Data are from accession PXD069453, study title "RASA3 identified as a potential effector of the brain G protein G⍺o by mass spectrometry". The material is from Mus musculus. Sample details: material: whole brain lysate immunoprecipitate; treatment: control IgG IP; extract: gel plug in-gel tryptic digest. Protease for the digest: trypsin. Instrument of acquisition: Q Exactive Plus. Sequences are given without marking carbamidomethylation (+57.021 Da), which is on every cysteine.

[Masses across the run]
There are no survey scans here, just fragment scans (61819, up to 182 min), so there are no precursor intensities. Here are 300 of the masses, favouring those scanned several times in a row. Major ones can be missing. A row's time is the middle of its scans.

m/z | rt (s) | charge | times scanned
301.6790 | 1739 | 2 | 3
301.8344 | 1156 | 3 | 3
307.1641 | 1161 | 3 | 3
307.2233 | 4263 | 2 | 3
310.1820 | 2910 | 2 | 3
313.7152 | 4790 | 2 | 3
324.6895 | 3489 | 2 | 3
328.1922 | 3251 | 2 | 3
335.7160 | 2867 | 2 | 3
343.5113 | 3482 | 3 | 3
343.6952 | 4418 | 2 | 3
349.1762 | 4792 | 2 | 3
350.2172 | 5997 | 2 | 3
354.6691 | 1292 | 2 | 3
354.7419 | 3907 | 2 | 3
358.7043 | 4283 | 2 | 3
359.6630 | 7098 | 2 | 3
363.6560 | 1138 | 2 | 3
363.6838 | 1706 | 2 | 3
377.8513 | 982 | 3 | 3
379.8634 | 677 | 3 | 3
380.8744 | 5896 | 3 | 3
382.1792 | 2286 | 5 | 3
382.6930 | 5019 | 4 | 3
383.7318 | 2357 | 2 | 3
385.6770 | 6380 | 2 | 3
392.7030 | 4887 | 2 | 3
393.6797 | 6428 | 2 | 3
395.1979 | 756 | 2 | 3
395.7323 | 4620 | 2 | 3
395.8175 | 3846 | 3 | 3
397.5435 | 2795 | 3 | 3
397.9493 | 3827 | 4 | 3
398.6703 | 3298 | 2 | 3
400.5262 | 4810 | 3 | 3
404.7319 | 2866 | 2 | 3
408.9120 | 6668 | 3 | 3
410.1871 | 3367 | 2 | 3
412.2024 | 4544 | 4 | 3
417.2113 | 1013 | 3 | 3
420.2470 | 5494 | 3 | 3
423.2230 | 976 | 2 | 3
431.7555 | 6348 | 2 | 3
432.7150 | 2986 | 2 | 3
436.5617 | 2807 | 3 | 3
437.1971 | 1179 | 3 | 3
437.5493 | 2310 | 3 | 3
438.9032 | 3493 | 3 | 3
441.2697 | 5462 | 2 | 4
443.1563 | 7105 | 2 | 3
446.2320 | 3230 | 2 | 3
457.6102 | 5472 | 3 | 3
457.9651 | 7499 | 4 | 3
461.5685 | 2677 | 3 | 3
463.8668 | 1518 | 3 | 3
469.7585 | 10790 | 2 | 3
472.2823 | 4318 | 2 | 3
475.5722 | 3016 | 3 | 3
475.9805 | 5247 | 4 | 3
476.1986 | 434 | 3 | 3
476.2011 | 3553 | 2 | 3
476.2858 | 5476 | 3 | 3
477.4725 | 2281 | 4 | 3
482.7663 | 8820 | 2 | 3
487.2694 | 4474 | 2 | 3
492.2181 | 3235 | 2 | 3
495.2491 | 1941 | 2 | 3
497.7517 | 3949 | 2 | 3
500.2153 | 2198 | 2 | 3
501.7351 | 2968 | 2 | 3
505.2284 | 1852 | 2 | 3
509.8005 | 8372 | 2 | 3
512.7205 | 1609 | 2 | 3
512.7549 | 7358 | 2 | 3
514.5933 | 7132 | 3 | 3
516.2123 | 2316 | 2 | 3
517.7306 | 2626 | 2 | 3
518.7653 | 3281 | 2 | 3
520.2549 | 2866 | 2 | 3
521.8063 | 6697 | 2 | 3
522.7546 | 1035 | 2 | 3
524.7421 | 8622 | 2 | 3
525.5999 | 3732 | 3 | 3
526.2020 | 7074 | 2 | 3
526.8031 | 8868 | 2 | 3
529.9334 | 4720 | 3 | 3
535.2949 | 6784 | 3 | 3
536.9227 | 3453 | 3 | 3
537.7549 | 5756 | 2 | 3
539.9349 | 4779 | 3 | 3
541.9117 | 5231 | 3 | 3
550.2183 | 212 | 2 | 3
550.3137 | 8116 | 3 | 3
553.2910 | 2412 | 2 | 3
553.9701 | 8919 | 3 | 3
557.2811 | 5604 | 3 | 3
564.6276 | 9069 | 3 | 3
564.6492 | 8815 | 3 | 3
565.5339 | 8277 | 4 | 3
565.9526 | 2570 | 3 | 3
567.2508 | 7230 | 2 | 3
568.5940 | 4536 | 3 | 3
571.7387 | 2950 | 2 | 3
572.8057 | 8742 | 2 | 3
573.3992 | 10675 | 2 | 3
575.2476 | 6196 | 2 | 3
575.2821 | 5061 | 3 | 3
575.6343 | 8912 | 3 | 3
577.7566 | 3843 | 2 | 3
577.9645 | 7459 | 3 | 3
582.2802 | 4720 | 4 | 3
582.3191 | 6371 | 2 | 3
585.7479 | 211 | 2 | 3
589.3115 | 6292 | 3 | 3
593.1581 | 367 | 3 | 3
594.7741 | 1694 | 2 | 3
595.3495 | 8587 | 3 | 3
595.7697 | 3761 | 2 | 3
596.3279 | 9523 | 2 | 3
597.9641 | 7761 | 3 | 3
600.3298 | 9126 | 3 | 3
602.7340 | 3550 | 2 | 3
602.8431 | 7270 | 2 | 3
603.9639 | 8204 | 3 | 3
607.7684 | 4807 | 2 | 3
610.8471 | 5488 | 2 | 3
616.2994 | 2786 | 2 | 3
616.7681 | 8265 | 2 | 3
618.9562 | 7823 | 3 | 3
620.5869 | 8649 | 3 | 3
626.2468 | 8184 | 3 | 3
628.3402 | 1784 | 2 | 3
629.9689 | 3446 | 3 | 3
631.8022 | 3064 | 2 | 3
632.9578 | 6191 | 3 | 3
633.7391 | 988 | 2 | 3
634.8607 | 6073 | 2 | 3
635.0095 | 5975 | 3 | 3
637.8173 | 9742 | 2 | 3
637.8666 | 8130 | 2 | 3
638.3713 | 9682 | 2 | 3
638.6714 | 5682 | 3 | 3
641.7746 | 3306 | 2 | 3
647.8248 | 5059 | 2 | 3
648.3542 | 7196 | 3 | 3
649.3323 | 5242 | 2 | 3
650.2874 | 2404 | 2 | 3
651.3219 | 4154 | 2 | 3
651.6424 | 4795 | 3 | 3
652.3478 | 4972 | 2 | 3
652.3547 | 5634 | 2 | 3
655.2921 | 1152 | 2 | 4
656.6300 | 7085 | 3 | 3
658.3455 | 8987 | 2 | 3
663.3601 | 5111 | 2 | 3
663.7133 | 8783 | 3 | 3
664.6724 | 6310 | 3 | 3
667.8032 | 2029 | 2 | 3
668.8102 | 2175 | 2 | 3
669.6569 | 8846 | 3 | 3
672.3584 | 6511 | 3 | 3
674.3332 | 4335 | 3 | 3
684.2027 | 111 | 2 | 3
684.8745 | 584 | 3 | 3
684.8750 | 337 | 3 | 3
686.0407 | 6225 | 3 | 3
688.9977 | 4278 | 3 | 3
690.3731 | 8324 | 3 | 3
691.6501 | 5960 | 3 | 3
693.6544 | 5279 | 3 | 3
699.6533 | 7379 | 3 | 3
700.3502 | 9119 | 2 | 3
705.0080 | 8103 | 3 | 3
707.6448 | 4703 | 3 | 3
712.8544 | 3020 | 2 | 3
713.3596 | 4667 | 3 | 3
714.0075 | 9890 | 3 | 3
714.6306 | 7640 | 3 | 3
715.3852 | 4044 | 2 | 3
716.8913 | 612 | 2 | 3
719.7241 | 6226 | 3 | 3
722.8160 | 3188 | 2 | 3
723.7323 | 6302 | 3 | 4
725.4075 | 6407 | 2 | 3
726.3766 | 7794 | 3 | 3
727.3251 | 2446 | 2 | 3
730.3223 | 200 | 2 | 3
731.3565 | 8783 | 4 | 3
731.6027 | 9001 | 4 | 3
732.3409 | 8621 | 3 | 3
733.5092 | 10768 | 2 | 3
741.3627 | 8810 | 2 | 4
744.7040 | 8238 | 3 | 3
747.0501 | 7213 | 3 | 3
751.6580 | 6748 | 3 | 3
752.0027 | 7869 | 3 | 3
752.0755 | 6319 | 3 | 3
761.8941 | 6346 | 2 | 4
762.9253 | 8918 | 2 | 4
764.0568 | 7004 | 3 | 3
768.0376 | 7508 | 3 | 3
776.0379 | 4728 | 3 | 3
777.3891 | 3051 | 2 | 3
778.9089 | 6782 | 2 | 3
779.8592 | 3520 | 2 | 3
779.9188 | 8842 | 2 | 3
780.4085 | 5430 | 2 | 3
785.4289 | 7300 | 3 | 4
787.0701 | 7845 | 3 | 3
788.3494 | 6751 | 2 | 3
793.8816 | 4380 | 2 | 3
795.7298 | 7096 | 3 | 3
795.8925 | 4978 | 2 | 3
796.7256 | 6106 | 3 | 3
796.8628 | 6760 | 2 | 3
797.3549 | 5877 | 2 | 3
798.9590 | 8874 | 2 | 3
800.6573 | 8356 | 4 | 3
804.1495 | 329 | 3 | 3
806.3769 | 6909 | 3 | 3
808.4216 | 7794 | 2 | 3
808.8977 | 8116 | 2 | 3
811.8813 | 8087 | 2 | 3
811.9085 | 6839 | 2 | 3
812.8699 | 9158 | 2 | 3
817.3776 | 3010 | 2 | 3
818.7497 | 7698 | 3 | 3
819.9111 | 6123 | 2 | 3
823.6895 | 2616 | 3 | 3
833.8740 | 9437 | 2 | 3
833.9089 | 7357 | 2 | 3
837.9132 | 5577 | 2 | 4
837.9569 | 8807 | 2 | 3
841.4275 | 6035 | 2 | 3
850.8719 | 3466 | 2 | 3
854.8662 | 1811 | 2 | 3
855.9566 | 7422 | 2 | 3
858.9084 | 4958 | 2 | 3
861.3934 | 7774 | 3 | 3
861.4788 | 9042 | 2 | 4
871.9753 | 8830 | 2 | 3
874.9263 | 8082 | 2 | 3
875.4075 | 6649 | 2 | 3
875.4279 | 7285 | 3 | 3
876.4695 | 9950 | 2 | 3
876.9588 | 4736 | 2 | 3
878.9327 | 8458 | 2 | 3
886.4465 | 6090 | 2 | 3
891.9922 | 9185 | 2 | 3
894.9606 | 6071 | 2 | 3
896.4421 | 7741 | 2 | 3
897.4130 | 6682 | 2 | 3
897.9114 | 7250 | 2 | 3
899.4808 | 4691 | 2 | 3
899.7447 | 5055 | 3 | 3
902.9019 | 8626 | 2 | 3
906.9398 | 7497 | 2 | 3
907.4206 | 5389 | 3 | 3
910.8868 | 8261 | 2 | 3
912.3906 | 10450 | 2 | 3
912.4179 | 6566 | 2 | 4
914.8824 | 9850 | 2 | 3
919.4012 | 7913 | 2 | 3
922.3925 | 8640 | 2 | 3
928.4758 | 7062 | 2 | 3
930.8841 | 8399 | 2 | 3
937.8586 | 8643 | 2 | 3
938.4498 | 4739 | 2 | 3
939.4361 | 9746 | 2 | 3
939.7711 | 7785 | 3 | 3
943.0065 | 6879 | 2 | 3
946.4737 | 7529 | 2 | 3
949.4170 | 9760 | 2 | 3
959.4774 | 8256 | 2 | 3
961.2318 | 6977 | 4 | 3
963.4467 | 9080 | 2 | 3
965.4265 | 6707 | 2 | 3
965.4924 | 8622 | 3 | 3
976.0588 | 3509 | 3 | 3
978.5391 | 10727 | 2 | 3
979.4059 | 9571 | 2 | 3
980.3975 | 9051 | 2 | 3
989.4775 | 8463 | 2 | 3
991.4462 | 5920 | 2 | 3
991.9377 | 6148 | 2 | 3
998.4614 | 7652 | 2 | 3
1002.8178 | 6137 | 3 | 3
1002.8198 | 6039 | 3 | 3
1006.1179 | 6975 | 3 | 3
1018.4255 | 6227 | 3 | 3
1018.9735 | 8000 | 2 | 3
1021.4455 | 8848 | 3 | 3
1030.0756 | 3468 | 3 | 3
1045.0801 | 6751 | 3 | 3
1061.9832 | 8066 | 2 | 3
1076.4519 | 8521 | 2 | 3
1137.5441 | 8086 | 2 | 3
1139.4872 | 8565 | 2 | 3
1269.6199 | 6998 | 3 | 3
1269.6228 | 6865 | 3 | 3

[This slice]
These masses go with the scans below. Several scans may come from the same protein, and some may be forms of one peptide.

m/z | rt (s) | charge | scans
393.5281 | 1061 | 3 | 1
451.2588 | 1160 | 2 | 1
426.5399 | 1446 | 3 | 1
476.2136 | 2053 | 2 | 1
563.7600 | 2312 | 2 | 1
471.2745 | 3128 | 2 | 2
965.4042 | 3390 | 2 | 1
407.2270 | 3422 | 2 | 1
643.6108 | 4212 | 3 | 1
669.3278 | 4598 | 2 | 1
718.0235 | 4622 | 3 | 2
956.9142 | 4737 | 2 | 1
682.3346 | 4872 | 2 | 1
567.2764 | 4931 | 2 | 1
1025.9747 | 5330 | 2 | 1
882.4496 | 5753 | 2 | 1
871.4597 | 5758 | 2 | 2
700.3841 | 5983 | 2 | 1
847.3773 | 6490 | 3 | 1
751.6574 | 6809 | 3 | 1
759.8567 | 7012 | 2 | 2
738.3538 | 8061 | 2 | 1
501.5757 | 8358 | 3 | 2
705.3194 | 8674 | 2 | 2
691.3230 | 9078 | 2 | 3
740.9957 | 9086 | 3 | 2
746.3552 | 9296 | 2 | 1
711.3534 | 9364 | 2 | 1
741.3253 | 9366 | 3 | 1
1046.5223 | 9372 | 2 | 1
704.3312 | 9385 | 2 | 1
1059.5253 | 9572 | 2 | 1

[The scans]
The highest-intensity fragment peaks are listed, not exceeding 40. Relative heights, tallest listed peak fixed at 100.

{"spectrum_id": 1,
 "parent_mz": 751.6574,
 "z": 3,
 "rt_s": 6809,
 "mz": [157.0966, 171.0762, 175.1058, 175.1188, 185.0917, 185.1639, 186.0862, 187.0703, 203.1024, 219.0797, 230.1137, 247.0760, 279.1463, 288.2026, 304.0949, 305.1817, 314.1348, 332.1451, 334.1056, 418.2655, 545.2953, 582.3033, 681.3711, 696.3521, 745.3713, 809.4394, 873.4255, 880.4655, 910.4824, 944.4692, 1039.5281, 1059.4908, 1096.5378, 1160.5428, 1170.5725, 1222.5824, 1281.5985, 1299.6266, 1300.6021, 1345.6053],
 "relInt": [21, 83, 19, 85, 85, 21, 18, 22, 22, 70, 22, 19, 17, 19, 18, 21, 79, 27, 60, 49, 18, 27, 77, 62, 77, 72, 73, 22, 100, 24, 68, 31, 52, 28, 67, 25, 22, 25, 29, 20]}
Best candidate: DMGEM[Oxidation]VTQGQTDAQYM[Oxidation]FLR [95%]
Ions assigned: 175.1188 (y1), 219.0797 (a2), 247.0760 (b2), 288.2026 (y2), 304.0949 (b3), 334.1056 (int(GEM[Oxidation])), 582.3033 (y4), 681.3711 (y5-CH4SO), 745.3713 (y5), 873.4255 (y6), 880.4655 (y7-CH4SO), 944.4692 (y7), 1059.4908 (y8), 1096.5378 (y9-CH4SO), 1160.5428 (y9), 1345.6053 (y11)

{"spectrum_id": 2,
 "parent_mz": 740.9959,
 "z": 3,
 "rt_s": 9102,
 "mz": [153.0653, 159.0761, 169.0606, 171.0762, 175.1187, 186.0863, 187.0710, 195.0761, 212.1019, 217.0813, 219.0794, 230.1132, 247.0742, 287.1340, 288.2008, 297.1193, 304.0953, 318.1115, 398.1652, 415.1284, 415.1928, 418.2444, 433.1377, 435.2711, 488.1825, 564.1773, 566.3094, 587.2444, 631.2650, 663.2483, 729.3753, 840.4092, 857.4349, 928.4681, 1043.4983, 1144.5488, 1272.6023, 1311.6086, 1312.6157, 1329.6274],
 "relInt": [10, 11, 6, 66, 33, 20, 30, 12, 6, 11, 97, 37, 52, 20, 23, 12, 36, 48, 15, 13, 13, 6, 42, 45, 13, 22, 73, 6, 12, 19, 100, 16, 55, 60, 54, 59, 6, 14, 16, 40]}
Compared with scan 1, the neutral mass is about 31.98 Da lighter. Recurring here: that scan's b2, b3, y1 and y2.
Best candidate: DMGEMVTQGQTDAQYMFLR [99%]
Ions assigned: 159.0761 (int(GE-CO)), 169.0606 (int(GE-H2O)), 175.1187 (y1), 186.0863 (int(QG)), 187.0710 (int(GE)), 212.1019 (int(TQ-H2O)), 217.0813 (int(TD)), 219.0794 (a2), 230.1132 (int(TQ)), 247.0742 (b2), 287.1340 (int(TQG)), 288.2008 (y2), 304.0953 (b3), 318.1115 (int(MGE)), 415.1284 (b4-H2O), 415.1928 (int(TQGQ)), 418.2444 (y3-NH3), 433.1377 (b4), 435.2711 (y3), 564.1773 (b5), 566.3094 (y4), 663.2483 (b6), 729.3753 (y5), 840.4092 (y6-NH3), 857.4349 (y6), 928.4681 (y7), 1043.4983 (y8), 1144.5488 (y9), 1272.6023 (y10), 1311.6086 (y11-H2O), 1312.6157 (y11-H2O 13C), 1329.6274 (y11)

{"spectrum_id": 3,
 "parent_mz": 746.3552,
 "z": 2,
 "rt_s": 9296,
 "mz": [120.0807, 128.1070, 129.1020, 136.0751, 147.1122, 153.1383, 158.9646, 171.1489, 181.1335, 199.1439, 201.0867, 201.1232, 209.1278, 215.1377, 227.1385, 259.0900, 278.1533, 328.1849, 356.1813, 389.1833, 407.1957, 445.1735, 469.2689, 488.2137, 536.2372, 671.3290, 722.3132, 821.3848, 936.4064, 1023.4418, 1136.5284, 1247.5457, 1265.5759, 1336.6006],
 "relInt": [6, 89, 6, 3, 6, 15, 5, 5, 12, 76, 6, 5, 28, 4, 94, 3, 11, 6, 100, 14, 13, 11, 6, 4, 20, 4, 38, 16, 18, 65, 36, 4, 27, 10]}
Best candidate: [Acetyl]-LAEISDVWEEMK [85%]
Ions assigned: 128.1070 (a1), 129.1020 (y1-H2O), 147.1122 (y1), 199.1439 (a2), 201.0867 (int(AE)), 201.1232 (int(IS)), 209.1278 (b2-H2O), 227.1385 (b2), 259.0900 (int(EE)), 278.1533 (y2), 328.1849 (a3), 356.1813 (b3), 389.1833 (y3-H2O), 407.1957 (y3), 445.1735 (int(WEE)), 469.2689 (b4), 488.2137 (int(SDVW)), 536.2372 (y4), 671.3290 (b6), 722.3132 (y5), 821.3848 (y6), 936.4064 (y7), 1023.4418 (y8), 1136.5284 (y9), 1247.5457 (y10-H2O), 1265.5759 (y10), 1336.6006 (y11)

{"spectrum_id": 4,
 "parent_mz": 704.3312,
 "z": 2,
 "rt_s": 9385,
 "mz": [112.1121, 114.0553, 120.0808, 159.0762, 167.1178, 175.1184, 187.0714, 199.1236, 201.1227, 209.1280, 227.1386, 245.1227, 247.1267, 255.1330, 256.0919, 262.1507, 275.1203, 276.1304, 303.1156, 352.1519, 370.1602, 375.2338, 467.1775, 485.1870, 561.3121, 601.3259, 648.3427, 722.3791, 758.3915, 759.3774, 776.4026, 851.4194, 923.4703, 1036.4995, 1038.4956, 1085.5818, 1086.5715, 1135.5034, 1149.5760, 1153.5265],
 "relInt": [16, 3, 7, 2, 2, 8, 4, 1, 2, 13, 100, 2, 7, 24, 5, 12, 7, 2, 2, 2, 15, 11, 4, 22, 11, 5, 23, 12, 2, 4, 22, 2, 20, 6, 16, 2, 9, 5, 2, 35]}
Best candidate: [Delta:H(2)C(2)]-DLDDFQSWLSR [70%]
Ions assigned: 114.0553 (a1), 120.0808 (immonium F), 175.1184 (y1), 201.1227 (int(LS)), 227.1386 (a2), 245.1227 (y2-NH3), 255.1330 (b2), 262.1507 (y2), 352.1519 (b3-H2O), 370.1602 (b3), 375.2338 (y3), 467.1775 (b4-H2O), 485.1870 (b4), 561.3121 (y4), 648.3427 (y5), 758.3915 (y6-H2O), 759.3774 (y6-NH3), 776.4026 (y6), 923.4703 (y7), 1038.4956 (y8), 1135.5034 (y9-H2O), 1153.5265 (y9)

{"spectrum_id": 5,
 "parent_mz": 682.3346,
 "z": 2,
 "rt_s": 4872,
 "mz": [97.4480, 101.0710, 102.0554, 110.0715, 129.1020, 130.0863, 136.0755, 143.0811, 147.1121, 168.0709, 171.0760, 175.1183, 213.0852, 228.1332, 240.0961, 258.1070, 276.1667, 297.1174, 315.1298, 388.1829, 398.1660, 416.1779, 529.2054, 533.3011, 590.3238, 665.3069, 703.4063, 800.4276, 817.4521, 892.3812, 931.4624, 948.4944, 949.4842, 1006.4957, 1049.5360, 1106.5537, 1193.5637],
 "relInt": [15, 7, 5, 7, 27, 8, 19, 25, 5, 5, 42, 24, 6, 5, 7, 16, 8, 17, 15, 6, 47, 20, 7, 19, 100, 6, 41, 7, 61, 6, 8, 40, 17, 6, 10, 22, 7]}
Best candidate: [Delta:H(2)C(2)]-SGSGTMNLGGSLTR [90%]
Ions assigned: 143.0811 (a2), 171.0760 (b2), 175.1183 (y1), 228.1332 (int(NL)), 240.0961 (b3-H2O), 258.1070 (b3), 276.1667 (y2), 297.1174 (b4-H2O), 315.1298 (b4), 388.1829 (a5), 398.1660 (b5-H2O), 416.1779 (b5), 529.2054 (b6-H2O), 533.3011 (y5), 590.3238 (y6), 703.4063 (y7), 800.4276 (y8-NH3), 817.4521 (y8), 931.4624 (y9-NH3), 948.4944 (y9), 1049.5360 (y10), 1106.5537 (y11)

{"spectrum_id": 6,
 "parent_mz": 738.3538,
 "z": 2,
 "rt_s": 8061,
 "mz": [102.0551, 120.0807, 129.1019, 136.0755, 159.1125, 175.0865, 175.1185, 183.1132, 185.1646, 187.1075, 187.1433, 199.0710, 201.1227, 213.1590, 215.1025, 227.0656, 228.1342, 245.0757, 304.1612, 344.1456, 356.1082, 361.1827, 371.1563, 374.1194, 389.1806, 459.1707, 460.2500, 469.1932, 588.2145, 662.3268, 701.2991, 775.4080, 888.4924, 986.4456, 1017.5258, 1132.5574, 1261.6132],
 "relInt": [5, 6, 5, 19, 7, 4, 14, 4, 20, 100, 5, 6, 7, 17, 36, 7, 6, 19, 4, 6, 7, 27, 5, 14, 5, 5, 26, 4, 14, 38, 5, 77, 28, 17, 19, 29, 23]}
Best candidate: DVEDEILW[Oxidation]VGER [90%]
Ions assigned: 102.0551 (immonium E), 175.1185 (y1), 187.1075 (a2), 215.1025 (b2), 227.0656 (int(ED-H2O)), 245.0757 (int(ED)), 304.1612 (y2), 344.1456 (b3), 356.1082 (int(EDE-H2O)), 361.1827 (y3), 374.1194 (int(EDE)), 459.1707 (b4), 460.2500 (y4), 588.2145 (b5), 662.3268 (y5), 701.2991 (b6), 775.4080 (y6), 888.4924 (y7), 1017.5258 (y8), 1132.5574 (y9), 1261.6132 (y10)

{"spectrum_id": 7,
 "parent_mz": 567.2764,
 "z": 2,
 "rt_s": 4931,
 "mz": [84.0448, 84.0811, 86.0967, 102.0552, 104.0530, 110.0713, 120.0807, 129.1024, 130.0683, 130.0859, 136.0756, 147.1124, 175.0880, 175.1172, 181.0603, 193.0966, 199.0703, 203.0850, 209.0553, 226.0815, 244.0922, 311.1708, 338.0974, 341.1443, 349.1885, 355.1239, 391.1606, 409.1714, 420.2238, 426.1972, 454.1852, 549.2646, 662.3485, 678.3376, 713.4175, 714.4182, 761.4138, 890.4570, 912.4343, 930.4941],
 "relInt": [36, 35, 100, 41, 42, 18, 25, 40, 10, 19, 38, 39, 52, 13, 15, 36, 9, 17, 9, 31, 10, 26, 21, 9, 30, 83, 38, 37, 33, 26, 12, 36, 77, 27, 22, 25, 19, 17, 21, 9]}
Best candidate: ENEVLEAW[Oxidation]K [90%]
Ions assigned: 84.0448 (immonium E-H2O), 84.0811 (immonium K-NH3), 86.0967 (immonium L/I), 102.0552 (a1), 129.1024 (y1-H2O), 130.0859 (y1-NH3), 147.1124 (y1), 226.0815 (b2-H2O), 244.0922 (b2), 349.1885 (y2), 355.1239 (b3-H2O), 420.2238 (y3), 549.2646 (y4), 662.3485 (y5), 761.4138 (y6), 890.4570 (y7)

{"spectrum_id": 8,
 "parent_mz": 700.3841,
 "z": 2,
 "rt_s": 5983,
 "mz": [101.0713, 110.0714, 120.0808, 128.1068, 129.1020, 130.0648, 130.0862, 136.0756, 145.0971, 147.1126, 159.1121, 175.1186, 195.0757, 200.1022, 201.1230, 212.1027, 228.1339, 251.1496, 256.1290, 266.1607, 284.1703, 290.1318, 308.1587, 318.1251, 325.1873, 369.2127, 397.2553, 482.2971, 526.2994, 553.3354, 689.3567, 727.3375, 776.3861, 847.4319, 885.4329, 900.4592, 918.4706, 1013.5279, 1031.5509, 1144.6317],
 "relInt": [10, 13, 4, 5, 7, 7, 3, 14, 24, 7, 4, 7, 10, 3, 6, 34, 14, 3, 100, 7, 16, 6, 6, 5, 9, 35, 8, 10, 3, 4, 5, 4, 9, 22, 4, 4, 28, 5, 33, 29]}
Best candidate: [Delta:H(2)C(2)]-TQILAASYELHK [85%]
Ions assigned: 101.0713 (immonium Q), 110.0714 (immonium H), 129.1020 (y1-H2O), 130.0862 (y1-NH3), 136.0756 (immonium Y), 147.1126 (y1), 228.1339 (a2), 251.1496 (int(LH)), 256.1290 (b2), 266.1607 (y2-H2O), 284.1703 (y2), 369.2127 (b3), 397.2553 (y3), 482.2971 (b4), 526.2994 (y4), 553.3354 (b5), 689.3567 (y5), 776.3861 (y6), 847.4319 (y7), 900.4592 (y8-H2O), 918.4706 (y8), 1013.5279 (y9-H2O), 1031.5509 (y9), 1144.6317 (y10)

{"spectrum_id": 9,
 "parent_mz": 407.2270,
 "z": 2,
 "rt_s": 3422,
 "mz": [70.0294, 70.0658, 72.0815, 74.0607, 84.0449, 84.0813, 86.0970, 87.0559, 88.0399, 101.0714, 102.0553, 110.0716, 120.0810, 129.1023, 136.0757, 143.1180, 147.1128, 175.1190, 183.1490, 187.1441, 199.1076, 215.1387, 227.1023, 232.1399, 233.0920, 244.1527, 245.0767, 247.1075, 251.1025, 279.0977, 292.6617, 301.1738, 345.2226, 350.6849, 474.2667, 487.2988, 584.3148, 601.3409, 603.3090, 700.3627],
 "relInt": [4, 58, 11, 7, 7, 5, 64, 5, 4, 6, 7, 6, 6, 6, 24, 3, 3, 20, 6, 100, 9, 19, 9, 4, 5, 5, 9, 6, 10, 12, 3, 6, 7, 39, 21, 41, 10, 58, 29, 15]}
Best candidate: LPEELGR [98%]
Ions assigned: 70.0658 (immonium P), 84.0449 (immonium E-H2O), 86.0970 (immonium L/I), 102.0553 (immonium E), 175.1190 (y1), 183.1490 (a2), 232.1399 (y2), 345.2226 (y3), 350.6849 (y6²⁺), 474.2667 (y4), 603.3090 (y5), 700.3627 (y6)

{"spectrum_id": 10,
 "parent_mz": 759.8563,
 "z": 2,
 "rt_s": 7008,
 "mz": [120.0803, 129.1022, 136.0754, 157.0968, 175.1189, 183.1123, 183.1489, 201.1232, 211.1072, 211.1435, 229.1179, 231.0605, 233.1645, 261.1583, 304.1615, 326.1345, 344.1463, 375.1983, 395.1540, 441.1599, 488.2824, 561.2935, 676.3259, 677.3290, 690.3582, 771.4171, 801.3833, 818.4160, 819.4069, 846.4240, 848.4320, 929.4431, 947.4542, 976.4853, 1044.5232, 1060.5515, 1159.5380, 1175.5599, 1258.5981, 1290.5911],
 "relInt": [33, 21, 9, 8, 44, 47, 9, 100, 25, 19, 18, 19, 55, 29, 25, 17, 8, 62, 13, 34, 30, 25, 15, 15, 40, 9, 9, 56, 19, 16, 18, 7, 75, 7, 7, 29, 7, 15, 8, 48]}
Best candidate: EVDDLEQW[Oxidation]IAER [90%]
Ions assigned: 175.1189 (y1), 201.1232 (a2), 211.1072 (b2-H2O), 229.1179 (b2), 231.0605 (int(DD)), 304.1615 (y2), 326.1345 (b3-H2O), 344.1463 (b3), 375.1983 (y3), 441.1599 (b4-H2O), 488.2824 (y4), 690.3582 (y5), 801.3833 (y6-NH3), 818.4160 (y6), 929.4431 (y7-H2O), 947.4542 (y7), 1060.5515 (y8), 1175.5599 (y9), 1290.5911 (y10)

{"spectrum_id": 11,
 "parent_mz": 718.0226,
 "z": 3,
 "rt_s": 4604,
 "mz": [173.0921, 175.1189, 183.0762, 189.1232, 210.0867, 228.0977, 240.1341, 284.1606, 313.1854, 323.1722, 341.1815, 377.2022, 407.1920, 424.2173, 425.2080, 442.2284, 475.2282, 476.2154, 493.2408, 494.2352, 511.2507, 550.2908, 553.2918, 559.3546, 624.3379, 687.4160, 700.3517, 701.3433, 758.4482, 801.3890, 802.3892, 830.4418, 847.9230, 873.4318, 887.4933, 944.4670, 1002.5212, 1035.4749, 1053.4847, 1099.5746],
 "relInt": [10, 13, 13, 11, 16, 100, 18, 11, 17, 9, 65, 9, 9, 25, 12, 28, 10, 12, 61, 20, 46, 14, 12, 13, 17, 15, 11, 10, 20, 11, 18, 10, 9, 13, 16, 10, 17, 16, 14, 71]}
Best candidate: EAEKLESEHPDQ[Deamidated]AQAILSR [99%]
Ions assigned: 173.0921 (a2), 175.1189 (y1), 183.0762 (b2-H2O), 313.1854 (int(QAI)), 550.2908 (y10²⁺), 559.3546 (y5), 687.4160 (y6), 700.3517 (b6), 758.4482 (y7), 847.9230 (y15²⁺), 887.4933 (y8), 1002.5212 (y9), 1035.4749 (b9-H2O), 1053.4847 (b9), 1099.5746 (y10)

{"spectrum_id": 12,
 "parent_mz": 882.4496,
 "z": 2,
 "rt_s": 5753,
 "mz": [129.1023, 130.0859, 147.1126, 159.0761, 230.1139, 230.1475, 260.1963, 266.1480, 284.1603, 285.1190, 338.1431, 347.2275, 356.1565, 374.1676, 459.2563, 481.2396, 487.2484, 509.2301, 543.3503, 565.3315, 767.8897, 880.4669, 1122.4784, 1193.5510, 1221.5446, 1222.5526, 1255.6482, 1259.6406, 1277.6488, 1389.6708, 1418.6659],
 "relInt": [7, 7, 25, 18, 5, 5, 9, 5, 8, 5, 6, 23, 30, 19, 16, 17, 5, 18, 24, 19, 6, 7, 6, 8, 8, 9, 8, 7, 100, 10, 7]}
Best candidate: SAASGIPYHSEVPVSLK plus a sodium ion in place of a proton (+21.982 Da), site not determined [90%]
Ions assigned: 129.1023 (y1-H2O), 130.0859 (y1-NH3), 147.1126 (y1), 159.0761 (b2), 230.1139 (b3), 260.1963 (y2), 266.1480 (int(PVS-H2O)), 284.1603 (int(PVS)), 347.2275 (y3), 356.1565 (b5-H2O), 374.1676 (b5), 459.2563 (a6), 487.2484 (b6), 543.3503 (y5), 767.8897 (y14²⁺), 880.4669 (y8), 1122.4784 (b11), 1193.5510 (a12), 1221.5446 (b12), 1222.5526 (b12 13C), 1259.6406 (y11-H2O), 1277.6488 (y11)

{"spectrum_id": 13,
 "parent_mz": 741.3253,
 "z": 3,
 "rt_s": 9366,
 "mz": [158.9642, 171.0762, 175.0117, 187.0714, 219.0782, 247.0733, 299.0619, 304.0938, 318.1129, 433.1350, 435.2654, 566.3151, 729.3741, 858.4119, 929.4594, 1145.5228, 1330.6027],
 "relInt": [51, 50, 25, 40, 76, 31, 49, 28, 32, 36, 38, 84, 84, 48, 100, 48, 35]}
Relative to scan 2, this peptide measures about 0.99 Da heavier. Shared peaks include scan 2's b2, b3, b4, y3, y4 and y5. Shifted by that mass: scan 2's y6 to 858.4119, y7 to 929.4594, y9 to 1145.5228, y11 to 1330.6027.
Best candidate: DMGEMVTQGQTDAQ[Deamidated]YMFLR [99%]
Ions assigned: 187.0714 (int(GE)), 219.0782 (a2), 247.0733 (b2), 304.0938 (b3), 433.1350 (b4), 435.2654 (y3), 566.3151 (y4), 729.3741 (y5), 858.4119 (y6), 929.4594 (y7), 1145.5228 (y9), 1330.6027 (y11)

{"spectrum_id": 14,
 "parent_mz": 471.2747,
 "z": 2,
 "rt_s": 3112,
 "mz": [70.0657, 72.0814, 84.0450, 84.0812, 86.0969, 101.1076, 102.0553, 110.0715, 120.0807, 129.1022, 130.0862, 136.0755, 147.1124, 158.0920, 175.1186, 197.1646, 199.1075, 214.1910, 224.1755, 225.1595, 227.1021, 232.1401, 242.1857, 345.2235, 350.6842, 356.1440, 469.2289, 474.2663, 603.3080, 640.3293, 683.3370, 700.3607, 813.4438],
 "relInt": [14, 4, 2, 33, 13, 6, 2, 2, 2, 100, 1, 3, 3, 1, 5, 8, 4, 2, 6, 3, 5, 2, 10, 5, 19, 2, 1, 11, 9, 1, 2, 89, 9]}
Relative to scan 9, this peptide measures about 128.10 Da heavier. The peaks in common include that scan's y1, y2, y3, y4, y5, y6 and y6²⁺.
Best candidate: KLPEELGR [99%]
Ions assigned: 70.0657 (immonium P), 84.0450 (immonium E-H2O), 84.0812 (immonium K-NH3), 86.0969 (immonium L/I), 101.1076 (a1), 102.0553 (immonium E), 158.0920 (y1-NH3), 175.1186 (y1), 199.1075 (int(PE-CO)), 214.1910 (a2), 224.1755 (b2-H2O), 225.1595 (b2-NH3), 227.1021 (int(PE)), 232.1401 (y2), 242.1857 (b2), 345.2235 (y3), 350.6842 (y6²⁺), 356.1440 (int(PEE)), 469.2289 (int(LPEE)), 474.2663 (y4), 603.3080 (y5), 683.3370 (y6-NH3), 700.3607 (y6), 813.4438 (y7)

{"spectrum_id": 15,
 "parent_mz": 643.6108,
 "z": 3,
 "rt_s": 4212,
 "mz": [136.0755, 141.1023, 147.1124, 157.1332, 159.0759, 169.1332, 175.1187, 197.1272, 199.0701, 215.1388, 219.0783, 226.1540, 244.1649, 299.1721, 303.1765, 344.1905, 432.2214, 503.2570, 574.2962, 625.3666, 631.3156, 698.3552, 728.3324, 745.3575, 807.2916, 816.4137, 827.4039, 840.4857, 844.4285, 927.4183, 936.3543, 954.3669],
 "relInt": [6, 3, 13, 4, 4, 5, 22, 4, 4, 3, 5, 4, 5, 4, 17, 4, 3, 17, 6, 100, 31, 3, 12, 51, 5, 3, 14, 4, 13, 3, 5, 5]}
Best candidate: M[Oxidation]AGTMETSEMVNGAAEQR [85%]; alternatively MAGTM[Oxidation]ETSEMVNGAAEQR [15%]
Ions assigned (best match): 159.0759 (int(GT)), 175.1187 (y1), 219.0783 (b2), 303.1765 (y2), 432.2214 (y3), 503.2570 (y4), 574.2962 (y5), 631.3156 (y6), 728.3324 (y7-NH3), 745.3575 (y7), 807.2916 (b8-H2O), 827.4039 (y8-NH3), 844.4285 (y8), 936.3543 (b9-H2O), 954.3669 (b9)

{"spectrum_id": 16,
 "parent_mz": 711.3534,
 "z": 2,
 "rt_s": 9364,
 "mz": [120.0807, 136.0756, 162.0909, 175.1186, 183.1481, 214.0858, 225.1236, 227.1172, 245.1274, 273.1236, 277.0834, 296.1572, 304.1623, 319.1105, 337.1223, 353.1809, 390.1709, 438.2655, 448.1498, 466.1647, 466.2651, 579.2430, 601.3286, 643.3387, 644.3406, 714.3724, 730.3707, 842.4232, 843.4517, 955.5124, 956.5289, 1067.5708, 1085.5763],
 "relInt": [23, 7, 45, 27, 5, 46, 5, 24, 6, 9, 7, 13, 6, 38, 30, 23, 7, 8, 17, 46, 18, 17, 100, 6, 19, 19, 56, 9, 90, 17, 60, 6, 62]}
Best candidate: [Acetyl]-FM[Oxidation]ELLEPLSER [85%]
Ions assigned: 120.0807 (immonium F), 162.0909 (a1), 175.1186 (y1), 273.1236 (b2-CH4SO), 277.0834 (int(M[Oxidation]E)), 304.1623 (y2), 319.1105 (b2-H2O), 337.1223 (b2), 390.1709 (int(M[Oxidation]EL)), 448.1498 (b3-H2O), 466.1647 (b3), 579.2430 (b4), 601.3286 (y5), 730.3707 (y6), 843.4517 (y7), 956.5289 (y8), 1067.5708 (y9-H2O), 1085.5763 (y9)

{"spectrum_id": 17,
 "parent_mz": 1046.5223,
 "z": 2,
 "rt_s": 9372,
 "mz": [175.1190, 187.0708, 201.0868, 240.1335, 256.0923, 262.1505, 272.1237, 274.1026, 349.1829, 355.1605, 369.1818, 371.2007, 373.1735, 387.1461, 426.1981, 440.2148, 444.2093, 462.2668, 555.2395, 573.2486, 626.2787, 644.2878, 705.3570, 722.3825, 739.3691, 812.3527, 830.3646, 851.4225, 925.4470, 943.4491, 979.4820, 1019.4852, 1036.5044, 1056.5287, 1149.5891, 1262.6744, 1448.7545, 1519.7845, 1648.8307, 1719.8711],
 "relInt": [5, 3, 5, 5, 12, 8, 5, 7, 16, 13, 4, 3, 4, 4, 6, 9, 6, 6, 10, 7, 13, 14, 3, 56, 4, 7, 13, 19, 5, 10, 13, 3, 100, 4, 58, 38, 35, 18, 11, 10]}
Best candidate: DASVAEAWLLGQEPYLSSR [99%]
Ions assigned: 175.1190 (y1), 187.0708 (b2), 201.0868 (int(AE)), 256.0923 (b3-H2O), 262.1505 (y2), 272.1237 (int(AEA)), 274.1026 (b3), 349.1829 (y3), 355.1605 (b4-H2O), 373.1735 (b4), 426.1981 (b5-H2O), 444.2093 (b5), 462.2668 (y4), 555.2395 (b6-H2O), 573.2486 (b6), 626.2787 (b7-H2O), 644.2878 (b7), 705.3570 (y6-NH3), 722.3825 (y6), 812.3527 (b8-H2O), 830.3646 (b8), 851.4225 (y7), 925.4470 (b9-H2O), 943.4491 (b9), 979.4820 (y8), 1019.4852 (y9-NH3), 1036.5044 (y9), 1056.5287 (b10), 1149.5891 (y10), 1262.6744 (y11), 1448.7545 (y12), 1519.7845 (y13), 1648.8307 (y14), 1719.8711 (y15)

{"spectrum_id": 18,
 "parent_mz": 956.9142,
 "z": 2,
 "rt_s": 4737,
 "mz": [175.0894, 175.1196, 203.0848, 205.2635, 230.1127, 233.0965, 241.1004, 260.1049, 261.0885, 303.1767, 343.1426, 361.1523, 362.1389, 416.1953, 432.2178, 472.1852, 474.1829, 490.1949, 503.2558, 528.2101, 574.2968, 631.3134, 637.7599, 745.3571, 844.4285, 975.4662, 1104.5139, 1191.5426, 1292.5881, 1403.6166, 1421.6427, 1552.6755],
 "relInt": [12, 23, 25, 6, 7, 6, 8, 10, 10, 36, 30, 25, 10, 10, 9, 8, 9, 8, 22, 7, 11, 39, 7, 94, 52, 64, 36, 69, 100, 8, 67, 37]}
Against scan 15, this peptide measures about 16.00 Da lighter. Recurring here: scan 15's y1, y2, y3, y4, y5, y6, y7 and y8. Shifted by that mass: scan 15's b2 to 203.0848.
Best candidate: MAGTMETSEMVNGAAEQR [99%]
Ions assigned: 175.0894 (a2), 175.1196 (y1), 203.0848 (b2), 230.1127 (int(AGT)), 233.0965 (int(TM)), 260.1049 (b3), 261.0885 (int(ME)), 303.1767 (y2), 343.1426 (b4-H2O), 361.1523 (b4), 362.1389 (int(TME)), 432.2178 (y3), 474.1829 (b5-H2O), 503.2558 (y4), 574.2968 (y5), 631.3134 (y6), 745.3571 (y7), 844.4285 (y8), 975.4662 (y9), 1104.5139 (y10), 1191.5426 (y11), 1292.5881 (y12), 1403.6166 (y13-H2O), 1421.6427 (y13), 1552.6755 (y14)

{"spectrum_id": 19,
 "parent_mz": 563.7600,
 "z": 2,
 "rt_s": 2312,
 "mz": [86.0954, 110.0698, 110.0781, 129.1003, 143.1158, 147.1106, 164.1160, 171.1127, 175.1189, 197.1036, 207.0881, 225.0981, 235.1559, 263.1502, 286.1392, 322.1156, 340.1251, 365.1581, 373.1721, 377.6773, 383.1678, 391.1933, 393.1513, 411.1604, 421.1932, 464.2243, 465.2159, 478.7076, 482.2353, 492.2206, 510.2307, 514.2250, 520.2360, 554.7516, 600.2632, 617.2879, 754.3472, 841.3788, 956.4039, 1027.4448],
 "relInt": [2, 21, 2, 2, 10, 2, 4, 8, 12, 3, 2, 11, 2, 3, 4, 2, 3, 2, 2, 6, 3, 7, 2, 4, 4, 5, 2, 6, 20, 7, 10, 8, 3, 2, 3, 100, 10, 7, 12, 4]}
Best candidate: VADSHPESER [99%]
Ions assigned: 110.0698 (immonium H), 143.1158 (a2), 171.1127 (b2), 175.1189 (y1), 197.1036 (int(SH-CO)), 207.0881 (int(SH-H2O)), 225.0981 (int(SH)), 286.1392 (b3), 322.1156 (int(DSH-H2O)), 340.1251 (int(DSH)), 373.1721 (b4), 377.6773 (y6²⁺), 391.1933 (y3), 411.1604 (int(ADSH)), 421.1932 (y7²⁺), 478.7076 (y8²⁺), 482.2353 (a5), 492.2206 (b5-H2O), 510.2307 (b5), 514.2250 (y9²⁺), 520.2360 (y4), 554.7516 (precursor-H2O²⁺), 600.2632 (y5-NH3), 617.2879 (y5), 754.3472 (y6), 841.3788 (y7), 956.4039 (y8), 1027.4448 (y9)

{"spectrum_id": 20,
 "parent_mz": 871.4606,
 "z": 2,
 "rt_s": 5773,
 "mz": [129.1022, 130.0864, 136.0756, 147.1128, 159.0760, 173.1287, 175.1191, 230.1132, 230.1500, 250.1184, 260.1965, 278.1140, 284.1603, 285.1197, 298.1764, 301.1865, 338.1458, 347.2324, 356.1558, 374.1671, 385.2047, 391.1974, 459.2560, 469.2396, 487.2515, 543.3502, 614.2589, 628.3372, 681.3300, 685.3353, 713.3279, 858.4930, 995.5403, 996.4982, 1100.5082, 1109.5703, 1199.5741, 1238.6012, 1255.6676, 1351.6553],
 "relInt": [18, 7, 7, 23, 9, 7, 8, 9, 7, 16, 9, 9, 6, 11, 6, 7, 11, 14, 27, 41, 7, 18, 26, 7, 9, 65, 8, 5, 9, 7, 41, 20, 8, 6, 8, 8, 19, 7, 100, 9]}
Compared with scan 12, this peptide measures about 21.98 Da lighter. The peaks in common include scan 12's b2, b3, b5, b6, y1, y2, y3 and y5. Moved by the same mass: scan 12's b11 to 1100.5082, b12 to 1199.5741, y8 to 858.4930, y11 to 1255.6676.
Best candidate: SAASGIPYHSEVPVSLK [99%]
Ions assigned: 129.1022 (y1-H2O), 130.0864 (y1-NH3), 136.0756 (immonium Y), 147.1128 (y1), 159.0760 (b2), 230.1132 (b3), 260.1965 (y2), 284.1603 (int(PVS)), 347.2324 (y3), 356.1558 (b5-H2O), 374.1671 (b5), 459.2560 (a6), 469.2396 (b6-H2O), 487.2515 (b6), 543.3502 (y5), 614.2589 (int(PYHSE)), 628.3372 (y11²⁺), 713.3279 (int(PYHSEV)), 858.4930 (y8), 1100.5082 (b11), 1199.5741 (b12), 1255.6676 (y11)

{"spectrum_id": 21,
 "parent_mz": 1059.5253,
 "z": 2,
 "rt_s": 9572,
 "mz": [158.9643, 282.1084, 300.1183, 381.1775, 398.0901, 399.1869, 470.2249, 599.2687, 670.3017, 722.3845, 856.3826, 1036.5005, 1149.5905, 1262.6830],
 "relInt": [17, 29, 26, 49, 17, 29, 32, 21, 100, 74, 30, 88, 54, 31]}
Against scan 17, the neutral mass is about 26.01 Da heavier. The peaks in common include scan 17's y6, y9, y10 and y11. Shifted by that mass: scan 17's b4 to 399.1869, b5 to 470.2249, b6 to 599.2687, b7 to 670.3017, b8 to 856.3826.
Best candidate: [Delta:H(2)C(2)]-DASVAEAWLLGQEPYLSSR [90%]
Ions assigned: 282.1084 (b3-H2O), 300.1183 (b3), 381.1775 (b4-H2O), 399.1869 (b4), 470.2249 (b5), 599.2687 (b6), 670.3017 (b7), 722.3845 (y6), 856.3826 (b8), 1036.5005 (y9), 1149.5905 (y10), 1262.6830 (y11)

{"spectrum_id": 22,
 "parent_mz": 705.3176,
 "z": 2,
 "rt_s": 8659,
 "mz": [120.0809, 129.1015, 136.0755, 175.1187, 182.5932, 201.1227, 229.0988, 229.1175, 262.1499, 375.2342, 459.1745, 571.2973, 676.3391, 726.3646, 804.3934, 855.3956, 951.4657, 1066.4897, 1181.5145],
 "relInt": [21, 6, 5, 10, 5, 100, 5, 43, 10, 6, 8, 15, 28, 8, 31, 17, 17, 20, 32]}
Best candidate: DLDDFQS[Formyl]WLSR [85%]
Ions assigned: 120.0809 (immonium F), 175.1187 (y1), 201.1227 (a2), 229.1175 (b2), 262.1499 (y2), 375.2342 (y3), 459.1745 (b4), 676.3391 (y5), 804.3934 (y6), 951.4657 (y7), 1066.4897 (y8), 1181.5145 (y9)

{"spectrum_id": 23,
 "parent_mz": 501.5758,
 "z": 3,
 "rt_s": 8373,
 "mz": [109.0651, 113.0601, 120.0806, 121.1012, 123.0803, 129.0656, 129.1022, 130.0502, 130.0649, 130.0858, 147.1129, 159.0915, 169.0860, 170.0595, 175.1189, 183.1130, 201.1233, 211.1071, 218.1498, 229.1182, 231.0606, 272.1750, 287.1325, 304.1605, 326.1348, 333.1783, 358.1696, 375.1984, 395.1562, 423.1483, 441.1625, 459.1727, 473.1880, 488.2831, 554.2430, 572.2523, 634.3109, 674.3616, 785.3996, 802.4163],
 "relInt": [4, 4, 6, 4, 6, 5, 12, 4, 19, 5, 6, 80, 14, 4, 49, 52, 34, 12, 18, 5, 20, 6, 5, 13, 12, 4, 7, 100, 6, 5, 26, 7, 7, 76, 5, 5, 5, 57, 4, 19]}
Against scan 10, the neutral mass is about 15.99 Da lighter. Shared peaks include scan 10's b2, y1, y2, y3 and y4. Shifted by that mass: that scan's y5 to 674.3616, y6 to 802.4163.
Best candidate: EVDDLEQWIAER [99%]
Ions assigned: 159.0915 (immonium W), 175.1189 (y1), 201.1233 (a2), 211.1071 (b2-H2O), 229.1182 (b2), 231.0606 (int(DD)), 287.1325 (y2-NH3), 304.1605 (y2), 326.1348 (b3-H2O), 358.1696 (y3-NH3), 375.1984 (y3), 441.1625 (b4-H2O), 459.1727 (b4), 473.1880 (int(DDLE)), 488.2831 (y4), 554.2430 (b5-H2O), 572.2523 (b5), 674.3616 (y5), 785.3996 (y6-NH3), 802.4163 (y6)

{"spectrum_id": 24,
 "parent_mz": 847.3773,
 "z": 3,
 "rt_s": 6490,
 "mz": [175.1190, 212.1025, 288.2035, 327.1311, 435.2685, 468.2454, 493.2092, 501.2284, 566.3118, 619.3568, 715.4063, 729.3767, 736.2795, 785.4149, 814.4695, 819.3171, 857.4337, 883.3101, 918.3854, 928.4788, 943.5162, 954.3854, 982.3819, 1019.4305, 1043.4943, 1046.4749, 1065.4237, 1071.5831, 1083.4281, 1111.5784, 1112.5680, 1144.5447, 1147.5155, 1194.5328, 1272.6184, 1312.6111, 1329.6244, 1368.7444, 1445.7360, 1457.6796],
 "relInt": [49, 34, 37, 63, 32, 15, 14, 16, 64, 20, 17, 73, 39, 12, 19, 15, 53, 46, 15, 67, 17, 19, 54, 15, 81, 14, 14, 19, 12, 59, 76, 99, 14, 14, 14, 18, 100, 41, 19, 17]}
Best candidate: MRDM[Oxidation]GEM[Oxidation]VTQGQTDAQYMFLR [50%]; alternatively M[Oxidation]RDMGEM[Oxidation]VTQGQTDAQYMFLR [40%]
Ions assigned (best match): 175.1190 (y1), 288.2035 (y2), 435.2685 (y3), 566.3118 (y4), 729.3767 (y5), 736.2795 (b6), 819.3171 (b7-CH4SO), 857.4337 (y6), 883.3101 (b7), 918.3854 (b8-CH4SO), 928.4788 (y7), 954.3854 (a8), 982.3819 (b8), 1019.4305 (b9-CH4SO), 1043.4943 (y8), 1065.4237 (b9-H2O), 1083.4281 (b9), 1144.5447 (y9), 1272.6184 (y10), 1312.6111 (y11-NH3), 1329.6244 (y11), 1457.6796 (y12)

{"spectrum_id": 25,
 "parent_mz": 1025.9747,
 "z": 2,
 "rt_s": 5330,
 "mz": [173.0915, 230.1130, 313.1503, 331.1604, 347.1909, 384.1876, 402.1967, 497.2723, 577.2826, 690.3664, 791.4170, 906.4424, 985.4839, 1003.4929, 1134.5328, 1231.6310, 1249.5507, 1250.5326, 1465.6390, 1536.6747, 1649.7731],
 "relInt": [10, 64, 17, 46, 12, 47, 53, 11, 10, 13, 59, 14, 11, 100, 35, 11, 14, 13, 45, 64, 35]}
Best candidate: TQTAIASEDMPN[Deamidated]TLTEAEK [99%]
Ions assigned: 173.0915 (int(TA)), 230.1130 (b2), 313.1503 (b3-H2O), 331.1604 (b3), 347.1909 (y3), 384.1876 (b4-H2O), 402.1967 (b4), 497.2723 (b5-H2O), 577.2826 (y5), 690.3664 (y6), 791.4170 (y7), 906.4424 (y8), 985.4839 (y9-H2O), 1003.4929 (y9), 1134.5328 (y10), 1249.5507 (y11), 1465.6390 (y13), 1536.6747 (y14), 1649.7731 (y15)

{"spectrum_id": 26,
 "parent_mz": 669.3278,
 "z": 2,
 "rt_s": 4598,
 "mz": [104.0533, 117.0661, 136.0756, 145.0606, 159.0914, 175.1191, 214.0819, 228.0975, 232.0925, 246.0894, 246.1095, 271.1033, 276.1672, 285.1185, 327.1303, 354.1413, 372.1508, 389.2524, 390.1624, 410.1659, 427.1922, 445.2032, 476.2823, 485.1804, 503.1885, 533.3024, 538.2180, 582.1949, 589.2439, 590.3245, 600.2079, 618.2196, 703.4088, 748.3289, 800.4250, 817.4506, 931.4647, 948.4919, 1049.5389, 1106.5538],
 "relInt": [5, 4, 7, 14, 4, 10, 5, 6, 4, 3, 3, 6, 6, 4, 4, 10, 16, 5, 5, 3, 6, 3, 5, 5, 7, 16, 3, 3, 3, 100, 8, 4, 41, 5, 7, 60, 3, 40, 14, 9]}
Compared with scan 5, this peptide measures about 26.01 Da lighter. Shared peaks include scan 5's y2, y5, y6, y7, y8, y9, y10 and y11. Shifted by that mass: scan 5's b2 to 145.0606, b3 to 232.0925, b5 to 390.1624.
Best candidate: SGSGTMNLGGSLTR [99%]
Ions assigned: 104.0533 (immonium M), 117.0661 (a2), 145.0606 (b2), 175.1191 (y1), 214.0819 (b3-H2O), 228.0975 (int(SGT-H2O)), 232.0925 (b3), 246.0894 (int(MN)), 246.1095 (int(SGT)), 271.1033 (b4-H2O), 276.1672 (y2), 372.1508 (b5-H2O), 389.2524 (y3), 390.1624 (b5), 476.2823 (y4), 503.1885 (b6-H2O), 533.3024 (y5), 590.3245 (y6), 618.2196 (b7-NH3), 703.4088 (y7), 748.3289 (b8), 800.4250 (y8-NH3), 817.4506 (y8), 931.4647 (y9-NH3), 948.4919 (y9), 1049.5389 (y10), 1106.5538 (y11)

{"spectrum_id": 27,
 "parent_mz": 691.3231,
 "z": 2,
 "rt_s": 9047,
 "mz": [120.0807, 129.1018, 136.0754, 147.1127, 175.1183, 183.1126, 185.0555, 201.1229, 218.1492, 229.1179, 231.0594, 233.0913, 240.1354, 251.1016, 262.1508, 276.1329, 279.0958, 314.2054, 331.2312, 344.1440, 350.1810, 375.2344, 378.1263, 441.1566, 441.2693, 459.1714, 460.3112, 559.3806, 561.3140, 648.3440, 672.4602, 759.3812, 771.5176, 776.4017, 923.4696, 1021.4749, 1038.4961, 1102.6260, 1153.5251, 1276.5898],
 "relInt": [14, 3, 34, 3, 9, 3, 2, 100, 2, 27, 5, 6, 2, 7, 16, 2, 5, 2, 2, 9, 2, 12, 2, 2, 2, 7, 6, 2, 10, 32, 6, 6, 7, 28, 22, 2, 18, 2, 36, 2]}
Relative to scan 22, the neutral mass is about 27.99 Da lighter. Shared peaks include that scan's b2, b4, y1, y2 and y3. Shifted by that mass: scan 22's y5 to 648.3440, y6 to 776.4017, y7 to 923.4696, y8 to 1038.4961, y9 to 1153.5251.
Best candidate: DLDDFQSWLSR [99%]
Ions assigned: 120.0807 (immonium F), 175.1183 (y1), 201.1229 (a2), 229.1179 (b2), 231.0594 (int(DD)), 262.1508 (y2), 276.1329 (int(FQ)), 344.1440 (b3), 375.2344 (y3), 378.1263 (int(DDF)), 441.1566 (b4-H2O), 459.1714 (b4), 561.3140 (y4), 648.3440 (y5), 759.3812 (y6-NH3), 776.4017 (y6), 923.4696 (y7), 1021.4749 (y8-NH3), 1038.4961 (y8), 1153.5251 (y9)

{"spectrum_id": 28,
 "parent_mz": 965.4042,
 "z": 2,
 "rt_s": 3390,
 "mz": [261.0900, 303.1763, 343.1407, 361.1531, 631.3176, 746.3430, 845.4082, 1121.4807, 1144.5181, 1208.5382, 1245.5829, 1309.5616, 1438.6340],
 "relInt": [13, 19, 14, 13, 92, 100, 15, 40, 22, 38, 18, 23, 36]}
Compared with scan 15, this peptide measures about 0.98 Da heavier. The peaks in common include scan 15's y2 and y6. Moved by the same mass: scan 15's y7 to 746.3430, y8 to 845.4082.
Best candidate: MAGTMETSEM[Oxidation]VN[Deamidated]GAAEQR [98%]
Ions assigned: 261.0900 (int(ME)), 303.1763 (y2), 343.1407 (b4-H2O), 361.1531 (b4), 631.3176 (y6), 746.3430 (y7), 845.4082 (y8), 1121.4807 (y10), 1144.5181 (y11-CH4SO), 1208.5382 (y11), 1309.5616 (y12), 1438.6340 (y13)

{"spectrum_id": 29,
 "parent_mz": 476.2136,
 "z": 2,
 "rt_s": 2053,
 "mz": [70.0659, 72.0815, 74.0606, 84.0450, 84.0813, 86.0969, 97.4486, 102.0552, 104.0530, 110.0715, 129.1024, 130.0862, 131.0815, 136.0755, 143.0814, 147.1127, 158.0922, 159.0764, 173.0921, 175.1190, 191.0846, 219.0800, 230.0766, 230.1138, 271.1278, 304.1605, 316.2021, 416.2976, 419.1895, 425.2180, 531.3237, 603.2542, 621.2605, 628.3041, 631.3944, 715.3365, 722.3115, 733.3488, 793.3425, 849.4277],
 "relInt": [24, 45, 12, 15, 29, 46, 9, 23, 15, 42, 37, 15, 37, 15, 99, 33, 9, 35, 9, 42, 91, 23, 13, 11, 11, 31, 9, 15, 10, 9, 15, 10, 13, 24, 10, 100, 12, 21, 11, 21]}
Best candidate: SAATW[Oxidation]DER [90%]
Ions assigned: 74.0606 (immonium T), 84.0450 (immonium E-H2O), 102.0552 (immonium E), 131.0815 (a2), 158.0922 (y1-NH3), 159.0764 (b2), 175.1190 (y1), 230.1138 (b3), 304.1605 (y2), 419.1895 (y3), 603.2542 (y4-H2O), 621.2605 (y4), 722.3115 (y5), 793.3425 (y6)

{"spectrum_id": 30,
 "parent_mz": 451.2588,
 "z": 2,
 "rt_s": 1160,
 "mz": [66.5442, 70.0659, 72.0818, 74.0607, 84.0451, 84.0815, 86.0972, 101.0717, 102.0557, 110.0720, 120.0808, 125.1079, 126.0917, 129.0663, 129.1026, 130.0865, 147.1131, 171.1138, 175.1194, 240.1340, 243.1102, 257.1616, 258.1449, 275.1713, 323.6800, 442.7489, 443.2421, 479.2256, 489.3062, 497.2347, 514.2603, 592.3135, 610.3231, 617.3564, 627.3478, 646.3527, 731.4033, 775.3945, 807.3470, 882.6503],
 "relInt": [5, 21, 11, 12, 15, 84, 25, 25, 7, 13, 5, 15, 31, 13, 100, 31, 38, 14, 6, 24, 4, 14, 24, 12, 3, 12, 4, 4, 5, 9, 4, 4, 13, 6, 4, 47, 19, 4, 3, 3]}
Best candidate: [Acetyl]-KNQTLQK [90%]
Ions assigned: 74.0607 (immonium T), 84.0451 (immonium Q-NH3), 84.0815 (immonium K-NH3), 86.0972 (immonium L/I), 101.0717 (immonium Q), 129.1026 (y1-H2O), 130.0865 (y1-NH3), 147.1131 (y1), 171.1138 (b1), 257.1616 (a2), 258.1449 (y2-NH3), 275.1713 (y2), 442.7489 (precursor-NH3²⁺), 489.3062 (y4), 497.2347 (b4-NH3), 514.2603 (b4), 610.3231 (b5-NH3), 617.3564 (y5), 627.3478 (b5), 731.4033 (y6)

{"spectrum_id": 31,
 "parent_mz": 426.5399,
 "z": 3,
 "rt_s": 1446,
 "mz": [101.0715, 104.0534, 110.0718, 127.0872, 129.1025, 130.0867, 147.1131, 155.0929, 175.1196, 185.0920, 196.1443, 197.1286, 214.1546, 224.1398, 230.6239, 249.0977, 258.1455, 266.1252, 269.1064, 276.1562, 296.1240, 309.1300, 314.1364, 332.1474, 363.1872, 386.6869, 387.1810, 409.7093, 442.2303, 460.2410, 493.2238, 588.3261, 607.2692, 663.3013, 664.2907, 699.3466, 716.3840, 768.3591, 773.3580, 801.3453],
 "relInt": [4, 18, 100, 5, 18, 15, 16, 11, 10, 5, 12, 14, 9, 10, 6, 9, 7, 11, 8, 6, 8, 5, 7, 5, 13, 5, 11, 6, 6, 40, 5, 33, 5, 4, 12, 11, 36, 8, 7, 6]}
Best candidate: QLMHNGHPSEK [99%]
Ions assigned: 101.0715 (a1), 104.0534 (immonium M), 110.0718 (immonium H), 129.1025 (y1-H2O), 130.0867 (y1-NH3), 147.1131 (y1), 185.0920 (int(PS)), 214.1546 (a2), 224.1398 (b2-H2O), 230.6239 (y4²⁺), 258.1455 (y2-H2O), 269.1064 (int(MH)), 276.1562 (y2), 296.1240 (int(PSE-H2O)), 309.1300 (int(HNG)), 314.1364 (int(PSE)), 363.1872 (y3), 442.2303 (y4-H2O), 460.2410 (y4), 493.2238 (b4-NH3), 607.2692 (b5-NH3), 663.3013 (b6-H2O), 664.2907 (b6-NH3), 768.3591 (y7), 801.3453 (b7-NH3)

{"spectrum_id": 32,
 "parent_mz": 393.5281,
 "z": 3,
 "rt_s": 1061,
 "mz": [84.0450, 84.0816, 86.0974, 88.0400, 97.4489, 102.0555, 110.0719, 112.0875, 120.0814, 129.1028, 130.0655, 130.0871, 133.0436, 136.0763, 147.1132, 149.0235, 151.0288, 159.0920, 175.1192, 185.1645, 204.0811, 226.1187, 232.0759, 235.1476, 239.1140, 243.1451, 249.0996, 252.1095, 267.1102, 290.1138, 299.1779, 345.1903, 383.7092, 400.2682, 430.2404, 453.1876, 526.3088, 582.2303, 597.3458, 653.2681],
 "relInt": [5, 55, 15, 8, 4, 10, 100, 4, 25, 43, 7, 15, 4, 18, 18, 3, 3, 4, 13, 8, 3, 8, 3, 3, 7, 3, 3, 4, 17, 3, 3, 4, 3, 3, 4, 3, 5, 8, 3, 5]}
Best candidate: HEWEAHNKK [99%]
Ions assigned: 84.0450 (immonium E-H2O), 84.0816 (immonium K-NH3), 102.0555 (immonium E), 110.0719 (immonium H), 129.1028 (y1-H2O), 130.0871 (y1-NH3), 147.1132 (y1), 159.0920 (immonium W), 239.1140 (a2), 243.1451 (int(NK)), 249.0996 (b2-H2O), 252.1095 (int(HN)), 267.1102 (b2), 299.1779 (y5²⁺), 453.1876 (b3), 526.3088 (y4), 582.2303 (b4), 597.3458 (y5), 653.2681 (b5)

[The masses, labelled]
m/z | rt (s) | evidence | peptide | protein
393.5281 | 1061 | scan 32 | HEWEAHNKK | Sptbn1
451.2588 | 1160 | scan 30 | [Acetyl]-KNQTLQK | Sptbn1 (or a close relative)
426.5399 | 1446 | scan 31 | QLMHNGHPSEK | Sptbn1
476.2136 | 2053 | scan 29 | SAATW[Oxidation]DER | Sptbn1
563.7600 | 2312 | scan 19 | VADSHPESER | Sptbn1
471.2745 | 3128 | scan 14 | KLPEELGR | Sptbn1
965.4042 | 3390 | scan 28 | MAGTMETSEM[Oxidation]VN[Deamidated]GAAEQR | Sptbn1
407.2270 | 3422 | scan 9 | LPEELGR | Sptbn1 (or a close relative)
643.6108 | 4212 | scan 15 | M[Oxidation]AGTMETSEMVNGAAEQR (site uncertain) | Sptbn1
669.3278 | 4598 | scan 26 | SGSGTMNLGGSLTR | Capzb
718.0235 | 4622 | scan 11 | EAEKLESEHPDQ[Deamidated]AQAILSR | Sptbn1
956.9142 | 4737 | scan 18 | MAGTMETSEMVNGAAEQR | Sptbn1
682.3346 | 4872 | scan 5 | [Delta:H(2)C(2)]-SGSGTMNLGGSLTR | Capzb
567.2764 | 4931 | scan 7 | ENEVLEAW[Oxidation]K | Sptbn1
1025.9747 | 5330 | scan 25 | TQTAIASEDMPN[Deamidated]TLTEAEK | Sptbn1
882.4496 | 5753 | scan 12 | SAASGIPYHSEVPVSLK with a sodium ion in place of a proton (+21.982 Da); the site is not settled | Sptbn1
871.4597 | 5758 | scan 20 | SAASGIPYHSEVPVSLK | Sptbn1
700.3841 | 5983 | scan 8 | [Delta:H(2)C(2)]-TQILAASYELHK | Sptbn1
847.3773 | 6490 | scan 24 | MRDM[Oxidation]GEM[Oxidation]VTQGQTDAQYMFLR (site uncertain) | Sptbn1
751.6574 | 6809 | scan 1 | DMGEM[Oxidation]VTQGQTDAQYM[Oxidation]FLR | Sptbn1
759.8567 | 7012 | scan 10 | EVDDLEQW[Oxidation]IAER | Sptbn1
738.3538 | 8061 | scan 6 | DVEDEILW[Oxidation]VGER | Sptbn1
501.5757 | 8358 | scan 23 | EVDDLEQWIAER | Sptbn1
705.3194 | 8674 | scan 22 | DLDDFQS[Formyl]WLSR | Sptbn1
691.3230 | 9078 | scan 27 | DLDDFQSWLSR | Sptbn1
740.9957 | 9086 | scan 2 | DMGEMVTQGQTDAQYMFLR | Sptbn1
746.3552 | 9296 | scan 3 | [Acetyl]-LAEISDVWEEMK | Sptbn1
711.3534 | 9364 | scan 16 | [Acetyl]-FM[Oxidation]ELLEPLSER | Sptbn1
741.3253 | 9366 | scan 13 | DMGEMVTQGQTDAQ[Deamidated]YMFLR | Sptbn1
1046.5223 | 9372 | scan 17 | DASVAEAWLLGQEPYLSSR | Sptbn1
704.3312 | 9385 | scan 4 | [Delta:H(2)C(2)]-DLDDFQSWLSR (uncertain) | Sptbn1, if the peptide is right
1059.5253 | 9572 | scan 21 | [Delta:H(2)C(2)]-DASVAEAWLLGQEPYLSSR | Sptbn1

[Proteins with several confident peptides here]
- Scans 1, 2, 3, 6, 7, 8, 9, 10, 11, 12, 13, 14, 15, 16, 17, 18, 19, 20, 21, 22, 23, 24, 25, 27, 28, 29, 30, 31 and 32: 21 peptides of Spectrin beta chain, non-erythrocytic 1 (Sptbn1, Q62261). These scans cover residues 914-924, 1018-1048, 1070-1099, 1121-1141, 1467-1477, 1493-1504, 1526-1532, 1659-1668, 1706-1717, 1798-1809, 1827-1834, 1886-1894, 2025-2043, 2065-2072, 2140-2157, 2207-2215 and 2241-2257 of its 2363 residues. 2 of the peptides could also come from a close relative. Scan 4 may belong here too.